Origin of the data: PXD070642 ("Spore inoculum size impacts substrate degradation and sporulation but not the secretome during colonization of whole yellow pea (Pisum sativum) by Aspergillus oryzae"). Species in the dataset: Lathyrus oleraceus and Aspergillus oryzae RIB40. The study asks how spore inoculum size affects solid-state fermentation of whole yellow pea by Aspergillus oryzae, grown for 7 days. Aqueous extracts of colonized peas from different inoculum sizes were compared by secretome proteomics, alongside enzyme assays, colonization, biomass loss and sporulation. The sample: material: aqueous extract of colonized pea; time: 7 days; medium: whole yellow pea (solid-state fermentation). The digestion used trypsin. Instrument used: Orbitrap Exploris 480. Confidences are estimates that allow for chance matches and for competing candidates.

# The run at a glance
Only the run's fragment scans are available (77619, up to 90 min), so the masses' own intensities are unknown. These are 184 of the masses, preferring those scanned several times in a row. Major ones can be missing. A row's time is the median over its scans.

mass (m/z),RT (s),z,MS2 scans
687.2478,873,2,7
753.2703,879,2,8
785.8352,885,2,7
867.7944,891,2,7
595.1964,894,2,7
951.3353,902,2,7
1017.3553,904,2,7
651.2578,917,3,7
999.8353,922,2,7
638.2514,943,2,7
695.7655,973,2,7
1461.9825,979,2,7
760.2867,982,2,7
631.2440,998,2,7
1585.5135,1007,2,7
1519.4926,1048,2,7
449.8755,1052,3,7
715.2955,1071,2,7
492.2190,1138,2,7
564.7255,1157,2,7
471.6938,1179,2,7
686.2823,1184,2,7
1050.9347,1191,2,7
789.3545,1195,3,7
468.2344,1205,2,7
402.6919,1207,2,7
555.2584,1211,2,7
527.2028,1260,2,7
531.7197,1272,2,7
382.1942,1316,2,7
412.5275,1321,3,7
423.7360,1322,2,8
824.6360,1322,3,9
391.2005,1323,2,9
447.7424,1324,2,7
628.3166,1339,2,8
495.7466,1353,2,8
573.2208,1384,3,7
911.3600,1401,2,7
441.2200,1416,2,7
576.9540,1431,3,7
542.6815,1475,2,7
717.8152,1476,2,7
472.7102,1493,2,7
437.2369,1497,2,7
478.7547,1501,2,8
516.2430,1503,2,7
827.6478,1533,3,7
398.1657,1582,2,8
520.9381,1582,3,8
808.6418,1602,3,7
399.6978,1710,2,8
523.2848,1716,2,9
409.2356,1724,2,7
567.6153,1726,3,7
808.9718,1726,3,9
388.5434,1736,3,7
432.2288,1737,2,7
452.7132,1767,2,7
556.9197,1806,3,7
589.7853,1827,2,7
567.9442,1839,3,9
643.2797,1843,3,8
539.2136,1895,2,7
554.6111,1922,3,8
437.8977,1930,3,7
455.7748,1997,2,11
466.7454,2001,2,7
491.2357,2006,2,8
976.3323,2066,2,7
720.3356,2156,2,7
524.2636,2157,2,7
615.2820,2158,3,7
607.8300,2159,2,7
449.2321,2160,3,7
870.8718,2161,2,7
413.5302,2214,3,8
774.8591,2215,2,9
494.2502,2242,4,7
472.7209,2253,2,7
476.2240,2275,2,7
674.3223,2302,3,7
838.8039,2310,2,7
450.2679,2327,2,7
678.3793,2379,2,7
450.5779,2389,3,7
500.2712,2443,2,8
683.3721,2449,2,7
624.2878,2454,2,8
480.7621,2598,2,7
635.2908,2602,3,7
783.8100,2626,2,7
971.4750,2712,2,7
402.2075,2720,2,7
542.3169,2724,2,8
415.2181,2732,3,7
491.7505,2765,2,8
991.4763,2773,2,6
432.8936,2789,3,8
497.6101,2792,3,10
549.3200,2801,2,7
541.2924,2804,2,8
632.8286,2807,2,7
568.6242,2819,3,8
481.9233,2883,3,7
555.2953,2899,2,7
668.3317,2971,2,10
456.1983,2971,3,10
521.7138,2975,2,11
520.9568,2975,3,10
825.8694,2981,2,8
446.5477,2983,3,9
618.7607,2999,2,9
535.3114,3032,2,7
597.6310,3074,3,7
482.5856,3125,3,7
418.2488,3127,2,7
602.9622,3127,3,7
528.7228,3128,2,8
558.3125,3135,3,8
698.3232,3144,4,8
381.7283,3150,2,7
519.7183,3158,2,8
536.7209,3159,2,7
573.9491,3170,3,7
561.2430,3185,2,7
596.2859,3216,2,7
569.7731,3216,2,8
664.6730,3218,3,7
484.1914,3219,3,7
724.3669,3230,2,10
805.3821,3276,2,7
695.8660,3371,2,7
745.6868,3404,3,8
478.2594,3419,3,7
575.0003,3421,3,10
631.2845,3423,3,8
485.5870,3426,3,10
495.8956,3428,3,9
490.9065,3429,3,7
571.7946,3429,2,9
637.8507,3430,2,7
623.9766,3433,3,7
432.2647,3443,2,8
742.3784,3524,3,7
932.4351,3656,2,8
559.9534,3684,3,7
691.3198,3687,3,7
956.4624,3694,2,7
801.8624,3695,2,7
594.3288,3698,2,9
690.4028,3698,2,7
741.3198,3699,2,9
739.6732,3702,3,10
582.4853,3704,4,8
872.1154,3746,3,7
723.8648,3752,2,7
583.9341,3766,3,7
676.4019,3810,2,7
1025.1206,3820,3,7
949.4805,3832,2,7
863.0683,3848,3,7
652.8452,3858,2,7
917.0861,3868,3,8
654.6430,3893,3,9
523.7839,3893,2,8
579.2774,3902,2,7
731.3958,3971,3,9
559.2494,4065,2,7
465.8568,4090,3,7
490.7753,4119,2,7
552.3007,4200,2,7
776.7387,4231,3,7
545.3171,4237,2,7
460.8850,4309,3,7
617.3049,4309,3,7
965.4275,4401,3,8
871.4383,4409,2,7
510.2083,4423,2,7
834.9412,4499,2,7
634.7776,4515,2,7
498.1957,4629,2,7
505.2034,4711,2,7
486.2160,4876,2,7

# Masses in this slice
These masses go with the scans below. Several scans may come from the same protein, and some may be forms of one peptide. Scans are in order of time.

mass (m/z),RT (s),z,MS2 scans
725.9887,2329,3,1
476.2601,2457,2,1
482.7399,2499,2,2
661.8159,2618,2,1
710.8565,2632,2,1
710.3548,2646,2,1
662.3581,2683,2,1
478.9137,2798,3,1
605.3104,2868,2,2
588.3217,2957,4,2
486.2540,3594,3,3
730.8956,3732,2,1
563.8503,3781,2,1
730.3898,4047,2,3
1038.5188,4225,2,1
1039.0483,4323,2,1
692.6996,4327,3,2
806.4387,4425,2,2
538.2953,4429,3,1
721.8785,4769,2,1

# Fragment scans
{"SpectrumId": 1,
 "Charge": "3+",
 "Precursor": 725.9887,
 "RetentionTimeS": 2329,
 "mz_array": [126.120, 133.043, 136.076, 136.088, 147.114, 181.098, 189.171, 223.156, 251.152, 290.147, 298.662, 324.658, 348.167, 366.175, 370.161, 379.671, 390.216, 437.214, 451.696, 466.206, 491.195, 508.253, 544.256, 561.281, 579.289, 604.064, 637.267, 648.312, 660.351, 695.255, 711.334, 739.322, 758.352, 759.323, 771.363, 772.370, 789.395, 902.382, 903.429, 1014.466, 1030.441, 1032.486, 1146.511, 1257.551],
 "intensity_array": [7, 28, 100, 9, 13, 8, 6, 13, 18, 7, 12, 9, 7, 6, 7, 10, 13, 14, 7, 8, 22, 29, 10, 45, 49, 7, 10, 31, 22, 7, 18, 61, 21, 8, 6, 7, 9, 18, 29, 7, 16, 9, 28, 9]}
Best hit: HIDAAAC[+57.0215]YQNENEVGNGWK
Certainty: firm
Protein: D-xylose reductase [NAD(P)H] (AO090023000749, Q2UGR1)
Explained peaks: 147.114 = y_1; 390.216 = y_3; 561.281 = y_5; 660.351 = y_6; 789.395 = y_7; 903.429 = y_8; 1032.486 = y_9; 1146.511 = y_10; 251.152 = b_2; 366.175 = b_3; 437.214 = b_4; 508.253 = b_5; 579.289 = b_6; 290.147 = b_6^2; 739.322 = b_7; 370.161 = b_7^2; 902.382 = b_8; 451.696 = b_8^2; 1030.441 = b_9; 637.267 = b_11^2; 544.256 = y_5-NH3; 772.370 = y_7-NH3; 1014.466 = y_9-H2O; 1257.551 = y_11-NH3; 348.167 = b_3-H2O; 223.156 = a_2; 133.043 = imm. C(cam); 136.076 = imm. Y

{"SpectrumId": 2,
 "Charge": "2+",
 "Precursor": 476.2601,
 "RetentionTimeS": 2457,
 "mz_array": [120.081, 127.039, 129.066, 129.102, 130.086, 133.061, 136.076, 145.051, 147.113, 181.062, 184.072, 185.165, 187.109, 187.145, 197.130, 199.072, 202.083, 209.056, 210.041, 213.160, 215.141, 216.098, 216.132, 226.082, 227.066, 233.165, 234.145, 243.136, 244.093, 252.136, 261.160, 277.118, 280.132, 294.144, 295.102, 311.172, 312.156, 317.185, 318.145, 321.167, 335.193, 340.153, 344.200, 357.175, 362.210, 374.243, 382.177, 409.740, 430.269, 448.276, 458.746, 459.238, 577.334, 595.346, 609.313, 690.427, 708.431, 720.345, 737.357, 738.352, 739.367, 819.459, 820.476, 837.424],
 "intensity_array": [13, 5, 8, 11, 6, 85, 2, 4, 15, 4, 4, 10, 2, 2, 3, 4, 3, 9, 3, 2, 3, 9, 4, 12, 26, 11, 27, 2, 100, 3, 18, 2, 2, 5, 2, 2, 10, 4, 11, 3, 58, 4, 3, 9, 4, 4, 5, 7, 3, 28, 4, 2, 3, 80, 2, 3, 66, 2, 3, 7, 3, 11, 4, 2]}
Best hit: DQIFITSK
Certainty: firm
Protein: D-xylose reductase [NAD(P)H] (AO090023000749, Q2UGR1)
Explained peaks: 147.113 = y_1; 234.145 = y_2; 335.193 = y_3; 448.276 = y_4; 595.346 = y_5; 708.431 = y_6; 244.093 = b_2; 357.175 = b_3; 129.102 = y_1-H2O; 130.086 = y_1-NH3; 216.132 = y_2-H2O; 317.185 = y_3-H2O; 430.269 = y_4-H2O; 577.334 = y_5-H2O; 819.459 = y_7-NH3; 409.740 = y_7-H2O^2; 226.082 = b_2-H2O; 227.066 = b_2-NH3; 340.153 = b_3-NH3; 216.098 = a_2; 187.145 = int. IT-CO; 197.130 = int. IT-H2O; 215.141 = int. IT; 233.165 = int. IF-CO; 261.160 = int. IF; 362.210 = int. FIT; 374.243 = int. IFI; 120.081 = imm. F

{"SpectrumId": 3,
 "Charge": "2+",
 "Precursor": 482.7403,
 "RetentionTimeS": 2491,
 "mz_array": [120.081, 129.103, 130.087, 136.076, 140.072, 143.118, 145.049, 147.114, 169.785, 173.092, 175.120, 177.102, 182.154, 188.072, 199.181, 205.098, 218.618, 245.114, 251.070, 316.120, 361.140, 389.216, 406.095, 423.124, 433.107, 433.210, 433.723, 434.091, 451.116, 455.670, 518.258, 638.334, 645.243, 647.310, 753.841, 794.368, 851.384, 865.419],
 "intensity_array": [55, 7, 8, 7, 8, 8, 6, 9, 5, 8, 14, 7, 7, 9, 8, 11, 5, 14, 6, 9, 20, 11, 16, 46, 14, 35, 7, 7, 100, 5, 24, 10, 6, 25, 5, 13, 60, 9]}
Best hit: LGFEEVDR
Certainty: firm
Protein: DNA, SC020 (AO090020000513, Q2U432)
Explained peaks: 175.120 = y_1; 389.216 = y_3; 518.258 = y_4; 647.310 = y_5; 794.368 = y_6; 851.384 = y_7; 143.118 = a_2; 120.081 = imm. F

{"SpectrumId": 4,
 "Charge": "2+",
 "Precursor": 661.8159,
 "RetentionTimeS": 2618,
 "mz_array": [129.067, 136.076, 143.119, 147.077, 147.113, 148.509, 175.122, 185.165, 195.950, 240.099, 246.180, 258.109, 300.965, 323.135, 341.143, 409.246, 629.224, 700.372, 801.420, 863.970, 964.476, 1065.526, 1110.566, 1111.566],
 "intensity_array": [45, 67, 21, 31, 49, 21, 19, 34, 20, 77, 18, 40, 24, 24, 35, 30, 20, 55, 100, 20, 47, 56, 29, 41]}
Best hit: EQTYTGSFYVK
Certainty: firm
Protein: non-reducing end alpha-L-arabinofuranosidase (AO090012000298, Q2UD66)
Explained peaks: 147.113 = y_1; 246.180 = y_2; 409.246 = y_3; 700.372 = y_6; 801.420 = y_7; 964.476 = y_8; 1065.526 = y_9; 258.109 = b_2; 240.099 = b_2-H2O; 341.143 = b_3-H2O; 136.076 = imm. Y

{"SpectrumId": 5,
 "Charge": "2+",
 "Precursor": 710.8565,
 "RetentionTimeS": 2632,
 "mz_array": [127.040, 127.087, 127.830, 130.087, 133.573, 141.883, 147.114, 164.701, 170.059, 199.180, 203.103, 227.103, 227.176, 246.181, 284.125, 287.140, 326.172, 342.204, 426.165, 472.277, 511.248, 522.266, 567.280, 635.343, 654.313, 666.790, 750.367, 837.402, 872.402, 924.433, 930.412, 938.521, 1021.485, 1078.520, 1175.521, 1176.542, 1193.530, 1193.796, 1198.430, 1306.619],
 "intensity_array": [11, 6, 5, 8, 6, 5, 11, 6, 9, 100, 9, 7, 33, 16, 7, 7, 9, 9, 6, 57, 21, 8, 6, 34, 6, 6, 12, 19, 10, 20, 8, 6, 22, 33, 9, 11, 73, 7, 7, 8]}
Best hit: LLDGPSSDYPEVK with an M+1 precursor
Certainty: firm
Protein: 1-alkyl-2-acetylglycerophosphocholine esterase (AO090012000372, Q2UD03)
Explained peaks: 147.114 = y_1; 246.181 = y_2; 472.277 = y_4; 635.343 = y_5; 750.367 = y_6; 837.402 = y_7; 924.433 = y_8; 1021.485 = y_9; 511.248 = y_9^2; 1193.530 = y_11; 1306.619 = y_12; 227.176 = b_2; 342.204 = b_3; 130.087 = y_1-NH3; 1175.521 = y_11-H2O; 930.412 = b_9-H2O; 199.180 = a_2; 227.103 = int. PE; 326.172 = int. PEV

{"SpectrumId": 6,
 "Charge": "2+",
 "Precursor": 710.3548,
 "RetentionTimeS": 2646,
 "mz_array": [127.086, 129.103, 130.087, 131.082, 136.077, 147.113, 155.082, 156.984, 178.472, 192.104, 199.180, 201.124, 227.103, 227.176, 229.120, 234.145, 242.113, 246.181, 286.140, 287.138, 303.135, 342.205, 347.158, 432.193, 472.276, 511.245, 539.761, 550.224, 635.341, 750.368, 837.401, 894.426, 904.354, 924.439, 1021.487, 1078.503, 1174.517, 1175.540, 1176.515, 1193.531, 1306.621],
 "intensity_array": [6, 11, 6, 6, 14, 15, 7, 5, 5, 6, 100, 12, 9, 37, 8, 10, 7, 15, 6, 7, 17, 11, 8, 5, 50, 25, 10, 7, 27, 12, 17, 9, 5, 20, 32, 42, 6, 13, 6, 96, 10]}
Best hit: LLDGPSSDYPEVK
Certainty: firm
Protein: 1-alkyl-2-acetylglycerophosphocholine esterase (AO090012000372, Q2UD03)
Explained peaks: 147.113 = y_1; 246.181 = y_2; 472.276 = y_4; 635.341 = y_5; 750.368 = y_6; 837.401 = y_7; 924.439 = y_8; 1021.487 = y_9; 511.245 = y_9^2; 1078.503 = y_10; 539.761 = y_10^2; 1193.531 = y_11; 1306.621 = y_12; 227.176 = b_2; 342.205 = b_3; 1174.517 = b_11; 129.103 = y_1-H2O; 130.087 = y_1-NH3; 1175.540 = y_11-H2O; 1176.515 = y_11-NH3; 199.180 = a_2; 127.086 = int. GP-CO; 155.082 = int. GP; 201.124 = int. LD-CO; 227.103 = int. PE; 229.120 = int. LD; 242.113 = int. GPS; 286.140 = int. LDG; 136.077 = imm. Y

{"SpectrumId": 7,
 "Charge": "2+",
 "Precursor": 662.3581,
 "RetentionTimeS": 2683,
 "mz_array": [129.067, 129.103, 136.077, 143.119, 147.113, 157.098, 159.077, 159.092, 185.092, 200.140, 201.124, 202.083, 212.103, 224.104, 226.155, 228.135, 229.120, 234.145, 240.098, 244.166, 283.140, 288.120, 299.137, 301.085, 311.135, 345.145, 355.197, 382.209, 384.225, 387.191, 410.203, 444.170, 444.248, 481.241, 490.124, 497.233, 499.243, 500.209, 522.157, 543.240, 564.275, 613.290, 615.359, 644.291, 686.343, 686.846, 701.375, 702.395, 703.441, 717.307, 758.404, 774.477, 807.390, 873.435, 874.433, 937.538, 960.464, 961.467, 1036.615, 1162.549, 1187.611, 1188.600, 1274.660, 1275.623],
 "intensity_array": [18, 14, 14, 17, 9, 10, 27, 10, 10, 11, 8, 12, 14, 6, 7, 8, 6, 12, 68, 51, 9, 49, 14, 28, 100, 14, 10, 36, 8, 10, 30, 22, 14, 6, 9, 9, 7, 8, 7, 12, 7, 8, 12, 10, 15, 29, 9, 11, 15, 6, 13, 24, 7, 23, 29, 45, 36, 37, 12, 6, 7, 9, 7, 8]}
Best hit: TGEVYASAVIVSK
Certainty: firm
Protein: non-reducing end alpha-L-arabinofuranosidase (AO090012000298, Q2UD66)
Explained peaks: 147.113 = y_1; 234.145 = y_2; 703.441 = y_7; 774.477 = y_8; 937.538 = y_9; 1036.615 = y_10; 159.077 = b_2; 288.120 = b_3; 387.191 = b_4; 129.103 = y_1-H2O; 136.077 = imm. Y

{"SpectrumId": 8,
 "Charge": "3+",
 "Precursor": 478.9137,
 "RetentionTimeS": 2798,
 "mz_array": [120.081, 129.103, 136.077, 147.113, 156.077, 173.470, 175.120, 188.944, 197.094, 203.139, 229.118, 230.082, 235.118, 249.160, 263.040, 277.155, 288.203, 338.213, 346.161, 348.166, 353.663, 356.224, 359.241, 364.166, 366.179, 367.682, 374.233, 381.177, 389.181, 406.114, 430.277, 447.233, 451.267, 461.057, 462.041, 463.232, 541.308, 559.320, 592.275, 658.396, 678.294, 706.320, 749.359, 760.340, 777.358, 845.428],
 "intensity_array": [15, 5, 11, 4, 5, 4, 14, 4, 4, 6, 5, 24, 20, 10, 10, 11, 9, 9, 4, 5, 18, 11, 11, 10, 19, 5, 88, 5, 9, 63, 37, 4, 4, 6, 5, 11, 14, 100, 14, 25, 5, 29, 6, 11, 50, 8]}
Best hit: PHEVENAVEAALR
Certainty: firm
Protein: D-xylose reductase [NAD(P)H] (AO090023000749, Q2UGR1)
Explained peaks: 175.120 = y_1; 288.203 = y_2; 359.241 = y_3; 430.277 = y_4; 559.320 = y_5; 658.396 = y_6; 235.118 = b_2; 364.166 = b_3; 463.232 = b_4; 592.275 = b_5; 706.320 = b_6; 353.663 = b_6^2; 777.358 = b_7; 389.181 = b_7^2; 541.308 = y_5-H2O; 760.340 = b_7-NH3; 749.359 = a_7; 229.118 = int. EV; 348.166 = int. HEV-H2O; 366.179 = int. HEV

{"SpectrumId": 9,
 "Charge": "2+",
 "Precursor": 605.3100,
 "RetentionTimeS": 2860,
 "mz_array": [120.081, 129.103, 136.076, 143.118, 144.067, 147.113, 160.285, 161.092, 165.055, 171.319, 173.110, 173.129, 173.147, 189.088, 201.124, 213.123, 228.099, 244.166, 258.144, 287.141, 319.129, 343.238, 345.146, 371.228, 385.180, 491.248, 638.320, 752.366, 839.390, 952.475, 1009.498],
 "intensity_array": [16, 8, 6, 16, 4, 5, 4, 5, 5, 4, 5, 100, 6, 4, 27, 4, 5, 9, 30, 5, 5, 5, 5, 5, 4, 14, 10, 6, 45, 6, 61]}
Best hit: SIGISNFTQDK
Certainty: firm
Protein: D-xylose reductase [NAD(P)H] (AO090023000749, Q2UGR1)
Explained peaks: 147.113 = y_1; 491.248 = y_4; 638.320 = y_5; 752.366 = y_6; 839.390 = y_7; 952.475 = y_8; 1009.498 = y_9; 201.124 = b_2; 258.144 = b_3; 371.228 = b_4; 129.103 = y_1-H2O; 173.129 = a_2; 120.081 = imm. F

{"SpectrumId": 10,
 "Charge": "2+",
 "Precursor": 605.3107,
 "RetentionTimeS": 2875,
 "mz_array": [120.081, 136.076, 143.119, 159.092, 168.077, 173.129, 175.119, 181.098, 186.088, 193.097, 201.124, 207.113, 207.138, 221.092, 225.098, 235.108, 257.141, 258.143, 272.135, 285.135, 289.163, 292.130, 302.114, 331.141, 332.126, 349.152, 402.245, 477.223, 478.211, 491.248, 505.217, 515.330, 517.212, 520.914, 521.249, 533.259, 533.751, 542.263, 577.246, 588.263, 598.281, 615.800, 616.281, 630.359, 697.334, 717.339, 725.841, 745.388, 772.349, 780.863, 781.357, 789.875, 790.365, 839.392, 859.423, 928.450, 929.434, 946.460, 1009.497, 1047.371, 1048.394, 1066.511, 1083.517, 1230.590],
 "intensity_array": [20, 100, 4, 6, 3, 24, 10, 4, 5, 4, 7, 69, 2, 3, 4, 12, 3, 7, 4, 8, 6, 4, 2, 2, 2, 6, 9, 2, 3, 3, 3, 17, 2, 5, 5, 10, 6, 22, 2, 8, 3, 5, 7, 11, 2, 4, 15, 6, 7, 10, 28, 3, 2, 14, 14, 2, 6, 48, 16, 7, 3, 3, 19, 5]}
Best hit: SIGISNFTQDK
Certainty: speculative
Protein: D-xylose reductase [NAD(P)H] (AO090023000749, Q2UGR1), if the peptide is right
Explained peaks: 491.248 = y_4; 839.392 = y_7; 1009.497 = y_9; 201.124 = b_2; 258.143 = b_3; 173.129 = a_2; 120.081 = imm. F

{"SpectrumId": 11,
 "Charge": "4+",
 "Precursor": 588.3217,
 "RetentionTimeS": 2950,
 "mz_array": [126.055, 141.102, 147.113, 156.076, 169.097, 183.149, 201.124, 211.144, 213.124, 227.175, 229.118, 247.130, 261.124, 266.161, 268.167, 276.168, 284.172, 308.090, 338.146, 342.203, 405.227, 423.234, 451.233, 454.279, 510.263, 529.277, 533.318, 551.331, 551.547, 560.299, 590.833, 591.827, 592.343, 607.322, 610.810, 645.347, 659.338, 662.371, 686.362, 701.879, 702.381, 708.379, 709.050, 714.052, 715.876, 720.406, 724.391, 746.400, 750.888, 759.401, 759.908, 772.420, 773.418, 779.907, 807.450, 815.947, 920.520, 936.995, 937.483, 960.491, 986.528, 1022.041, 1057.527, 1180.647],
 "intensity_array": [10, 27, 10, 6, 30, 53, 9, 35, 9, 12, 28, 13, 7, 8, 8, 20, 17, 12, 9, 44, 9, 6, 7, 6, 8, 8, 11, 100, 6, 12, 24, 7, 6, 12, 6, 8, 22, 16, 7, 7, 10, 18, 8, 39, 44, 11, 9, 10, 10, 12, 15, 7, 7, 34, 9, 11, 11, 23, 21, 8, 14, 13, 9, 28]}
Best hit: IPPAVNQIEAHPYLQQPGLHK
Certainty: firm
Protein: D-xylose reductase [NAD(P)H] (AO090023000749, Q2UGR1)
Explained peaks: 147.113 = y_1; 284.172 = y_2; 454.279 = y_4; 551.331 = y_5; 276.168 = y_5^2; 807.450 = y_7; 1180.647 = y_10; 590.833 = y_10^2; 759.401 = y_13^2; 815.947 = y_14^2; 936.995 = y_16^2; 986.528 = y_17^2; 1022.041 = y_18^2; 714.052 = y_19^3; 746.400 = y_20^3; 211.144 = b_2; 592.343 = b_6; 720.406 = b_7; 715.876 = b_13^2; 772.420 = b_14^2; 266.161 = y_2-H2O; 662.371 = y_6-NH3; 686.362 = y_12-NH3^2; 750.888 = y_13-NH3^2; 183.149 = a_2; 141.102 = int. PA-CO; 169.097 = int. PA; 261.124 = int. PY; 268.167 = int. PAV; 338.146 = int. EAH; 405.227 = int. PGLH; 451.233 = int. IEAH; 607.322 = int. PPAVNQ; 759.908 = y_13^2 M+1

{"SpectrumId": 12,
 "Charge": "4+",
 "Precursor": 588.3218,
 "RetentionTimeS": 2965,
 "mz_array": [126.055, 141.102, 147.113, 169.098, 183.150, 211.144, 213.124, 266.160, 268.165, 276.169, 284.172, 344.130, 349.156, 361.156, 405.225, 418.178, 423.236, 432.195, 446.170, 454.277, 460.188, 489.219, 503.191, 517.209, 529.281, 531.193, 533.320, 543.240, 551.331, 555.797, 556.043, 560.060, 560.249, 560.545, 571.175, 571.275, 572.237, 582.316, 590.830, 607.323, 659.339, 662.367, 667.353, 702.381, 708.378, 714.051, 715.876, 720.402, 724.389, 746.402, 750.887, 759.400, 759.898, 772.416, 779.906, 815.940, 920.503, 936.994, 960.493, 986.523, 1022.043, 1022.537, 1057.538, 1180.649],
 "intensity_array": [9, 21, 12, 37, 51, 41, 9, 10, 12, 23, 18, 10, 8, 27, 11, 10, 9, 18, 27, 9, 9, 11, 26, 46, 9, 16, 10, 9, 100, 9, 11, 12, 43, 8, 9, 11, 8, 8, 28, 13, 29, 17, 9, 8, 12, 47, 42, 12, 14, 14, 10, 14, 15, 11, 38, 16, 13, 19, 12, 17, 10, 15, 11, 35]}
The same precursor as scan 11 and at about the same time. Shared peaks include that scan's y_10^2, y_13^2, y_14^2, y_16^2, y_17^2, y_18^2, y_19^3 and y_20^3.
Best hit: IPPAVNQIEAHPYLQQPGLHK
Certainty: firm
Protein: D-xylose reductase [NAD(P)H] (AO090023000749, Q2UGR1)
Explained peaks: 147.113 = y_1; 284.172 = y_2; 454.277 = y_4; 551.331 = y_5; 276.169 = y_5^2; 1180.649 = y_10; 590.830 = y_10^2; 759.400 = y_13^2; 815.940 = y_14^2; 936.994 = y_16^2; 986.523 = y_17^2; 1022.043 = y_18^2; 714.051 = y_19^3; 746.402 = y_20^3; 211.144 = b_2; 720.402 = b_7; 715.876 = b_13^2; 772.416 = b_14^2; 266.160 = y_2-H2O; 662.367 = y_6-NH3; 582.316 = y_10-NH3^2; 750.887 = y_13-NH3^2; 183.150 = a_2; 141.102 = int. PA-CO; 169.098 = int. PA; 268.165 = int. PAV; 405.225 = int. PGLH; 607.323 = int. PPAVNQ; 759.898 = y_13^2 M+1; 1022.537 = y_18^2 M+1

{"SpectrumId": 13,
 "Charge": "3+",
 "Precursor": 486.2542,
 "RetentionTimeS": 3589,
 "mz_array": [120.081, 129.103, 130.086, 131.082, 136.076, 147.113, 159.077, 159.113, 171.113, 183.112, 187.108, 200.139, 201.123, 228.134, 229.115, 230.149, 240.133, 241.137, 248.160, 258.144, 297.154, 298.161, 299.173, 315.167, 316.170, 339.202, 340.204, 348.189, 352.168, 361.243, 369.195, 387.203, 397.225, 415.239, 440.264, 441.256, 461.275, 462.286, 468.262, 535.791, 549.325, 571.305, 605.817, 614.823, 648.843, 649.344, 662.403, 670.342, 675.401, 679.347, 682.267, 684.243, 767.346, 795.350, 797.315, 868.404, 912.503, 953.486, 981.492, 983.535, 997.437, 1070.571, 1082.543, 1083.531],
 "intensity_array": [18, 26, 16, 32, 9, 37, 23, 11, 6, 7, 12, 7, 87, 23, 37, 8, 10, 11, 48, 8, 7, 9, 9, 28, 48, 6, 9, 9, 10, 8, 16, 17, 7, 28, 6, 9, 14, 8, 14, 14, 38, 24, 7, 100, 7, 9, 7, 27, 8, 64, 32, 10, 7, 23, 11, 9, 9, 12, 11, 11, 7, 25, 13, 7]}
Best hit: unknown

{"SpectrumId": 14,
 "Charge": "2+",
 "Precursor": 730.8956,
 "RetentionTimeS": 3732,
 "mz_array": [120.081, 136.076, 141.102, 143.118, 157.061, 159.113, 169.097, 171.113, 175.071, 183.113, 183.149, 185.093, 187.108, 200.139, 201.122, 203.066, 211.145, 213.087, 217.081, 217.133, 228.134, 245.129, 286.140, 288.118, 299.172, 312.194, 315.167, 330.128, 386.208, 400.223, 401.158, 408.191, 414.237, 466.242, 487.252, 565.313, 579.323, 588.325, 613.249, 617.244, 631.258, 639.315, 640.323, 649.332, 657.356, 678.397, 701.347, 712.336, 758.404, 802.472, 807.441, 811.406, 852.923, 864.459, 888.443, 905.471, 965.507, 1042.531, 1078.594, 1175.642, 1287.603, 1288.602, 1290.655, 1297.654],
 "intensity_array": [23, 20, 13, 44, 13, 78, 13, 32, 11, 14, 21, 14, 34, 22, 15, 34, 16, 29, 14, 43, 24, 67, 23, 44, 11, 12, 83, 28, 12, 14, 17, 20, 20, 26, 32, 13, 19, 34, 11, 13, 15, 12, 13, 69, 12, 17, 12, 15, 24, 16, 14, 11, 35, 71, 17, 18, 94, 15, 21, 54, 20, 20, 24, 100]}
Best hit: AVDPLTGELVGYAR
Certainty: good
Protein: DNA, SC020 (AO090020000513, Q2U432)
Explained peaks: 466.242 = y_4; 565.313 = y_5; 678.397 = y_6; 807.441 = y_7; 864.459 = y_8; 965.507 = y_9; 1078.594 = y_10; 1175.642 = y_11; 588.325 = y_11^2; 171.113 = b_2; 286.140 = b_3; 579.323 = b_6-H2O; 143.118 = a_2; 288.118 = int. TGE; 312.194 = int. PLT; 136.076 = imm. Y

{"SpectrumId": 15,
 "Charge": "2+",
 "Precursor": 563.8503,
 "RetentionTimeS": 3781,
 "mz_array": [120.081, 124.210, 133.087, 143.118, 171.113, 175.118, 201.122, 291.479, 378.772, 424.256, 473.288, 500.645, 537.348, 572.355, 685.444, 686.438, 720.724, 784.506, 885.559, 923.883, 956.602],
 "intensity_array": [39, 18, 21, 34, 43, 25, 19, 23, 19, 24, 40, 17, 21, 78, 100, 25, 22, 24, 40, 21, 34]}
Best hit: GIATVLVAAGVR
Certainty: firm
Protein: DNA, SC020 (AO090020000513, Q2U432)
Explained peaks: 175.118 = y_1; 473.288 = y_5; 572.355 = y_6; 685.444 = y_7; 784.506 = y_8; 885.559 = y_9; 956.602 = y_10; 171.113 = b_2; 424.256 = b_5-H2O; 537.348 = b_6-H2O; 143.118 = a_2

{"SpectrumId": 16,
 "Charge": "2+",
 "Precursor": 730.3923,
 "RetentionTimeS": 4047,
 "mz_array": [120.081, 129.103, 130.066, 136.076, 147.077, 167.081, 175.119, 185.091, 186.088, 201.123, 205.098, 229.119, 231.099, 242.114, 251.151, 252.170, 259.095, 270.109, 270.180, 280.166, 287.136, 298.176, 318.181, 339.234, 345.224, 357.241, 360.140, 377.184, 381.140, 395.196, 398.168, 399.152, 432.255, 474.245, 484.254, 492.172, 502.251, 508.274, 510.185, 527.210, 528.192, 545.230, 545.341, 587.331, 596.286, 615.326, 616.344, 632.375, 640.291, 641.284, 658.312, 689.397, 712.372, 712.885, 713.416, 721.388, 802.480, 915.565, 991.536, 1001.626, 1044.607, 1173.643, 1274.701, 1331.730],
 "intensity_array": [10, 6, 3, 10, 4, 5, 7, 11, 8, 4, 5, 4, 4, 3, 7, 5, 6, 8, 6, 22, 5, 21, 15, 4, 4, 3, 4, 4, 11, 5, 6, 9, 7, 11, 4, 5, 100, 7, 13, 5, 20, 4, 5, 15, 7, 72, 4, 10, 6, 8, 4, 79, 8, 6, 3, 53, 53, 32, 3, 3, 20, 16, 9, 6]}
Best hit: QGTEELLGSLSGLR
Certainty: firm
Protein: 1-alkyl-2-acetylglycerophosphocholine esterase (AO090012000372, Q2UD03)
Explained peaks: 175.119 = y_1; 345.224 = y_3; 432.255 = y_4; 545.341 = y_5; 632.375 = y_6; 689.397 = y_7; 802.480 = y_8; 915.565 = y_9; 1044.607 = y_10; 1173.643 = y_11; 587.331 = y_11^2; 1274.701 = y_12; 1331.730 = y_13; 186.088 = b_2; 287.136 = b_3; 545.230 = b_5; 658.312 = b_6; 270.109 = b_3-NH3; 398.168 = b_4-H2O; 399.152 = b_4-NH3; 527.210 = b_5-H2O; 528.192 = b_5-NH3; 640.291 = b_6-H2O; 641.284 = b_6-NH3; 721.388 = p-H2O^2; 201.123 = int. SL; 231.099 = int. TE; 259.095 = int. EE; 360.140 = int. TEE

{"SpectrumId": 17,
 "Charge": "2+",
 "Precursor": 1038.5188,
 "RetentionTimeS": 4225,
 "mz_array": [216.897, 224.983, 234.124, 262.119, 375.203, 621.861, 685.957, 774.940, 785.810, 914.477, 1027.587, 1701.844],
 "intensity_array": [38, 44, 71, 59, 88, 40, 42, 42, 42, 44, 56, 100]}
Best hit: NFLSGSDDNVISQIENPVK
Certainty: tentative
Protein: Convicilin (cvc, Q9M3X6, Pisum sativum), if the peptide is right
Explained peaks: 914.477 = y_8; 1027.587 = y_9; 1701.844 = y_16; 262.119 = b_2; 375.203 = b_3; 234.124 = a_2

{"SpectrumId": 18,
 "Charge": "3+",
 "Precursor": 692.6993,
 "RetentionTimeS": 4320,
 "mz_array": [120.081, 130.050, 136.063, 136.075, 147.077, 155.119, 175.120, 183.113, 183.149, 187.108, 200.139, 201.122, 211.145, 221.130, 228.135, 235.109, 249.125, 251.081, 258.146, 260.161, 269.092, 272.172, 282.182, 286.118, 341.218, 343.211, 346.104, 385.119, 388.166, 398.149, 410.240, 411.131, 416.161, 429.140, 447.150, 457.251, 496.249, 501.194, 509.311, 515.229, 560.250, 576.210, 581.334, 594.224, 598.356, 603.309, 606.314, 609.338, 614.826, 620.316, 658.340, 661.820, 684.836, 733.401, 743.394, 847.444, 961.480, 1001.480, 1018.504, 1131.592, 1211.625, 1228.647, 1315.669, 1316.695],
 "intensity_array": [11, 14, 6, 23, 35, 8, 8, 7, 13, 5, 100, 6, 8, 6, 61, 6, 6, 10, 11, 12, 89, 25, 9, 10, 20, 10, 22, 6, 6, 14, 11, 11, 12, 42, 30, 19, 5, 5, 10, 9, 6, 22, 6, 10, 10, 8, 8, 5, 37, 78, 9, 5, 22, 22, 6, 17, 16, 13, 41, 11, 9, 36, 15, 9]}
Best hit: NILSVAYSPLGNNIYNAPR
Certainty: firm
Protein: D-xylose reductase [NAD(P)H] (AO090023000749, Q2UGR1)
Explained peaks: 175.120 = y_1; 272.172 = y_2; 343.211 = y_3; 457.251 = y_4; 620.316 = y_5; 733.401 = y_6; 847.444 = y_7; 961.480 = y_8; 1018.504 = y_9; 1131.592 = y_10; 1228.647 = y_11; 614.826 = y_11^2; 1315.669 = y_12; 658.340 = y_12^2; 228.135 = b_2; 341.218 = b_3; 598.356 = b_6; 1001.480 = y_9-NH3; 606.314 = y_11-NH3^2; 410.240 = b_4-H2O; 509.311 = b_5-H2O; 581.334 = b_6-NH3; 200.139 = a_2; 183.113 = int. LS-H2O; 183.149 = int. PL-CO; 187.108 = int. SV; 201.122 = int. LS; 211.145 = int. PL; 235.109 = int. AY; 258.146 = int. SVA; 496.249 = int. PLGNN; 609.338 = int. PLGNNI; 136.075 = imm. Y

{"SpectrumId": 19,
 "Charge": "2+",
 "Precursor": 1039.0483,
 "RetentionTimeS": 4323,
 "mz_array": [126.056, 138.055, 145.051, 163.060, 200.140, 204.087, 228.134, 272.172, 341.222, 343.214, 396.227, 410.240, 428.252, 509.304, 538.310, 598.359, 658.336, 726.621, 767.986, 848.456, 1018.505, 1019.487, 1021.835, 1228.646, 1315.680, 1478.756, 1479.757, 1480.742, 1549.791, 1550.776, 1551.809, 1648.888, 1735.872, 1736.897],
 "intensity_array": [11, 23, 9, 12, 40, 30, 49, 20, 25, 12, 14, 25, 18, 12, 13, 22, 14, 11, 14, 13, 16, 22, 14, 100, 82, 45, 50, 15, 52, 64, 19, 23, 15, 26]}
Best hit: NILSVAYSPLGNNIYNAPR with an M+1 precursor
Certainty: firm
Protein: D-xylose reductase [NAD(P)H] (AO090023000749, Q2UGR1)
Explained peaks: 272.172 = y_2; 343.214 = y_3; 1018.505 = y_9; 1228.646 = y_11; 1315.680 = y_12; 658.336 = y_12^2; 1478.756 = y_13; 1549.791 = y_14; 1735.872 = y_16; 228.134 = b_2; 341.222 = b_3; 428.252 = b_4; 598.359 = b_6; 848.456 = b_8; 410.240 = b_4-H2O; 509.304 = b_5-H2O; 200.140 = a_2; 1479.757 = y_13 M+1

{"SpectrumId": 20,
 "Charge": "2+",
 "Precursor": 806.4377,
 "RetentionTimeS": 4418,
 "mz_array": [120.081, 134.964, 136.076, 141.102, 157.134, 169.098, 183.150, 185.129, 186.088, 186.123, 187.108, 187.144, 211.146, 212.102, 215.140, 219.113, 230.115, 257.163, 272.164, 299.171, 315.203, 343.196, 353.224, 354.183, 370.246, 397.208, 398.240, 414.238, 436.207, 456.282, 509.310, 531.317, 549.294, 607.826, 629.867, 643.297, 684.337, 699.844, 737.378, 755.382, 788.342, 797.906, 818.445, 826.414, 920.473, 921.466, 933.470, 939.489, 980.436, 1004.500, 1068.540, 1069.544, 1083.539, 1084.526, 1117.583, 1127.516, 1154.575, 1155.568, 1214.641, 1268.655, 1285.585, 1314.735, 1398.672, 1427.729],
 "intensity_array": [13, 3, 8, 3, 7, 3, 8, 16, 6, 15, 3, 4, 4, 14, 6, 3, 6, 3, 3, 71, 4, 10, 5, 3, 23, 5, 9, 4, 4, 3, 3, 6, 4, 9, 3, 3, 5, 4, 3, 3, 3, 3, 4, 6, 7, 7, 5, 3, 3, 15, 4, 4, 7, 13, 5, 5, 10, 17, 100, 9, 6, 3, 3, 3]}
Best hit: LANVPIADTWAALEK
Certainty: firm
Protein: D-xylose reductase [NAD(P)H] (AO090023000749, Q2UGR1)
Explained peaks: 531.317 = y_5; 818.445 = y_7; 933.470 = y_8; 1004.500 = y_9; 1117.583 = y_10; 1214.641 = y_11; 607.826 = y_11^2; 185.129 = b_2; 299.171 = b_3; 398.240 = b_4; 157.134 = a_2; 370.246 = a_4; 183.150 = int. PI-CO; 186.088 = int. AN; 211.146 = int. PI; 397.208 = int. PIAD; 684.337 = int. PIADTW

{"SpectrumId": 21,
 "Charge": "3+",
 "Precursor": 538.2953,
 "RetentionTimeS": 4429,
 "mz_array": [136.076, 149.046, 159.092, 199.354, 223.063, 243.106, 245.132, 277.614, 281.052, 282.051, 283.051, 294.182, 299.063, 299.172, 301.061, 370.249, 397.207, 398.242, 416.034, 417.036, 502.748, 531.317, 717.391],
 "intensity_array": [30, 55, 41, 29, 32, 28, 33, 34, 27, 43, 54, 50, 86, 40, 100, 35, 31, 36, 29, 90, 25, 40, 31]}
Best hit: LANVPIADTWAALEK with an M+1 precursor
Certainty: good
Protein: D-xylose reductase [NAD(P)H] (AO090023000749, Q2UGR1)
Explained peaks: 531.317 = y_5; 717.391 = y_6; 502.748 = y_9^2; 299.172 = b_3; 398.242 = b_4; 370.249 = a_4; 397.207 = int. PIAD; 159.092 = imm. W

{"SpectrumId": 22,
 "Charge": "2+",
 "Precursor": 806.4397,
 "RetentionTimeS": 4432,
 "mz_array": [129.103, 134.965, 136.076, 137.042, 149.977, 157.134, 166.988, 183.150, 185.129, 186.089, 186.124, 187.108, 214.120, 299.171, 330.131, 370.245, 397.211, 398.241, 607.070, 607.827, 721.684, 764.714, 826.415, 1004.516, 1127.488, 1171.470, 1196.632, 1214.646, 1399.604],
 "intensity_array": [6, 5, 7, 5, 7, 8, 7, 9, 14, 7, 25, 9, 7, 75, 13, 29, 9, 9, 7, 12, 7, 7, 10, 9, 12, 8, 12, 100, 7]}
Same precursor as scan 20 and at about the same time. The peaks in common include that scan's b_2, b_3, b_4, y_9, y_11 and y_11^2.
Best hit: LANVPIADTWAALEK
Certainty: good
Protein: D-xylose reductase [NAD(P)H] (AO090023000749, Q2UGR1)
Explained peaks: 1004.516 = y_9; 1214.646 = y_11; 607.827 = y_11^2; 185.129 = b_2; 299.171 = b_3; 398.241 = b_4; 129.103 = y_1-H2O; 1196.632 = y_11-H2O; 157.134 = a_2; 370.245 = a_4; 186.089 = int. AN; 186.124 = int. NV-CO; 214.120 = int. NV; 397.211 = int. PIAD

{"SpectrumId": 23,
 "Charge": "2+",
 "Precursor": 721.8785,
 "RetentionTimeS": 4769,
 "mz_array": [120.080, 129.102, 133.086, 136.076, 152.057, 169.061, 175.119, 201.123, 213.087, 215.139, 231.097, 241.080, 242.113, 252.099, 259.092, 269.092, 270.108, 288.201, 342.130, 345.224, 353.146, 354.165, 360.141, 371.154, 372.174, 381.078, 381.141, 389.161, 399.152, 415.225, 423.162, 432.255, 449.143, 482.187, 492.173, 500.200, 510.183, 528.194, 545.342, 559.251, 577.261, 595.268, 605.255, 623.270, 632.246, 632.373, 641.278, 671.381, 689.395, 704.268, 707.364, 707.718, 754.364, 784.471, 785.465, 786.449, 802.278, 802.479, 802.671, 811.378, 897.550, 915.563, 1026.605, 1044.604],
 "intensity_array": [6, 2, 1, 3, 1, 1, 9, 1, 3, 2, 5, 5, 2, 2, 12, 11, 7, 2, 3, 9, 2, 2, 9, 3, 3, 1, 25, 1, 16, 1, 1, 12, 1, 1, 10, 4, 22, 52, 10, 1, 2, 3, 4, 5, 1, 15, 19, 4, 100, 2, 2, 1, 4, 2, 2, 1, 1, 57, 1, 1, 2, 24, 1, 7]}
Against scan 16, the neutral mass is about 17.03 Da lighter. Shared peaks include that scan's y_3, y_4, y_5, y_6, y_7, y_8, y_9 and y_10. Shifted by that mass: scan 16's b_2 to 169.061, b_3 to 270.108, b_5 to 528.194, b_6 to 641.278.
Best hit: [-17.0265]-QGTEELLGSLSGLR
Certainty: firm
Protein: 1-alkyl-2-acetylglycerophosphocholine esterase (AO090012000372, Q2UD03)
Explained peaks: 175.119 = y_1; 288.201 = y_2; 345.224 = y_3; 432.255 = y_4; 545.342 = y_5; 632.373 = y_6; 689.395 = y_7; 802.479 = y_8; 915.563 = y_9; 1044.604 = y_10; 169.061 = b_2; 270.108 = b_3; 399.152 = b_4; 528.194 = b_5; 641.278 = b_6; 754.364 = b_7; 811.378 = b_8; 415.225 = y_4-NH3; 671.381 = y_7-H2O; 784.471 = y_8-H2O; 897.550 = y_9-H2O; 1026.605 = y_10-H2O; 252.099 = b_3-H2O; 381.141 = b_4-H2O; 510.183 = b_5-H2O; 623.270 = b_6-H2O; 242.113 = a_3; 371.154 = a_4; 500.200 = a_5; 201.123 = int. SL; 213.087 = int. TE-H2O; 231.097 = int. TE; 241.080 = int. EE-H2O; 259.092 = int. EE; 342.130 = int. TEE-H2O; 354.165 = int. EEL-H2O; 360.141 = int. TEE; 372.174 = int. EEL

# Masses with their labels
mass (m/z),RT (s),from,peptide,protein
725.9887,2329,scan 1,HIDAAAC[+57.0215]YQNENEVGNGWK,D-xylose reductase [NAD(P)H] (Q2UGR1)
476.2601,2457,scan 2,DQIFITSK,D-xylose reductase [NAD(P)H] (Q2UGR1)
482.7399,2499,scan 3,LGFEEVDR,"DNA, SC020 (Q2U432)"
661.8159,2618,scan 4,EQTYTGSFYVK,non-reducing end alpha-L-arabinofuranosidase (Q2UD66)
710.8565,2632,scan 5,LLDGPSSDYPEVK with an M+1 precursor,1-alkyl-2-acetylglycerophosphocholine esterase (Q2UD03)
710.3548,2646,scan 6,LLDGPSSDYPEVK,1-alkyl-2-acetylglycerophosphocholine esterase (Q2UD03)
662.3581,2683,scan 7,TGEVYASAVIVSK,non-reducing end alpha-L-arabinofuranosidase (Q2UD66)
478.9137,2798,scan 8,PHEVENAVEAALR,D-xylose reductase [NAD(P)H] (Q2UGR1)
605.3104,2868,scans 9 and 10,SIGISNFTQDK,D-xylose reductase [NAD(P)H] (Q2UGR1)
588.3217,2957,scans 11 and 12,IPPAVNQIEAHPYLQQPGLHK,D-xylose reductase [NAD(P)H] (Q2UGR1)
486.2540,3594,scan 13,unassigned,-
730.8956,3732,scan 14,AVDPLTGELVGYAR,"DNA, SC020 (Q2U432)"
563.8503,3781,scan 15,GIATVLVAAGVR,"DNA, SC020 (Q2U432)"
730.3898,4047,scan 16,QGTEELLGSLSGLR,1-alkyl-2-acetylglycerophosphocholine esterase (Q2UD03)
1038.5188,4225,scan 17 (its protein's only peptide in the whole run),NFLSGSDDNVISQIENPVK (uncertain),"cvc, if the peptide is right (rests on one peptide)"
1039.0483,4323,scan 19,NILSVAYSPLGNNIYNAPR with an M+1 precursor,D-xylose reductase [NAD(P)H] (Q2UGR1)
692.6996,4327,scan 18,NILSVAYSPLGNNIYNAPR,D-xylose reductase [NAD(P)H] (Q2UGR1)
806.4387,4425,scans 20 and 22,LANVPIADTWAALEK,D-xylose reductase [NAD(P)H] (Q2UGR1)
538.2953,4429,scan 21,LANVPIADTWAALEK with an M+1 precursor,D-xylose reductase [NAD(P)H] (Q2UGR1)
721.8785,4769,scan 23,[-17.0265]-QGTEELLGSLSGLR,1-alkyl-2-acetylglycerophosphocholine esterase (Q2UD03)

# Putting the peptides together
- Scans 1, 2, 8, 9, 11, 12, 18, 19, 20, 21 and 22: 7 peptides of D-xylose reductase [NAD(P)H] (AO090023000749, Q2UGR1). These scans cover residues 27-39, 44-62, 69-76, 133-147, 156-166, 176-196 and 202-220 of its 323 residues. Scan 10 may belong here too.
- Scans 3, 14 and 15: 3 peptides of DNA, SC020 (AO090020000513, Q2U432). These scans cover residues 68-81, 165-176 and 200-207 of its 232 residues.
- Scans 4 and 7: 2 peptides of non-reducing end alpha-L-arabinofuranosidase (AO090012000298, Q2UD66). These scans cover residues 121-131 and 147-159 of its 637 residues.
- Scans 5, 6, 16 and 23: 2 peptides of 1-alkyl-2-acetylglycerophosphocholine esterase (AO090012000372, Q2UD03). These scans cover residues 337-350 and 374-386 of its 389 residues.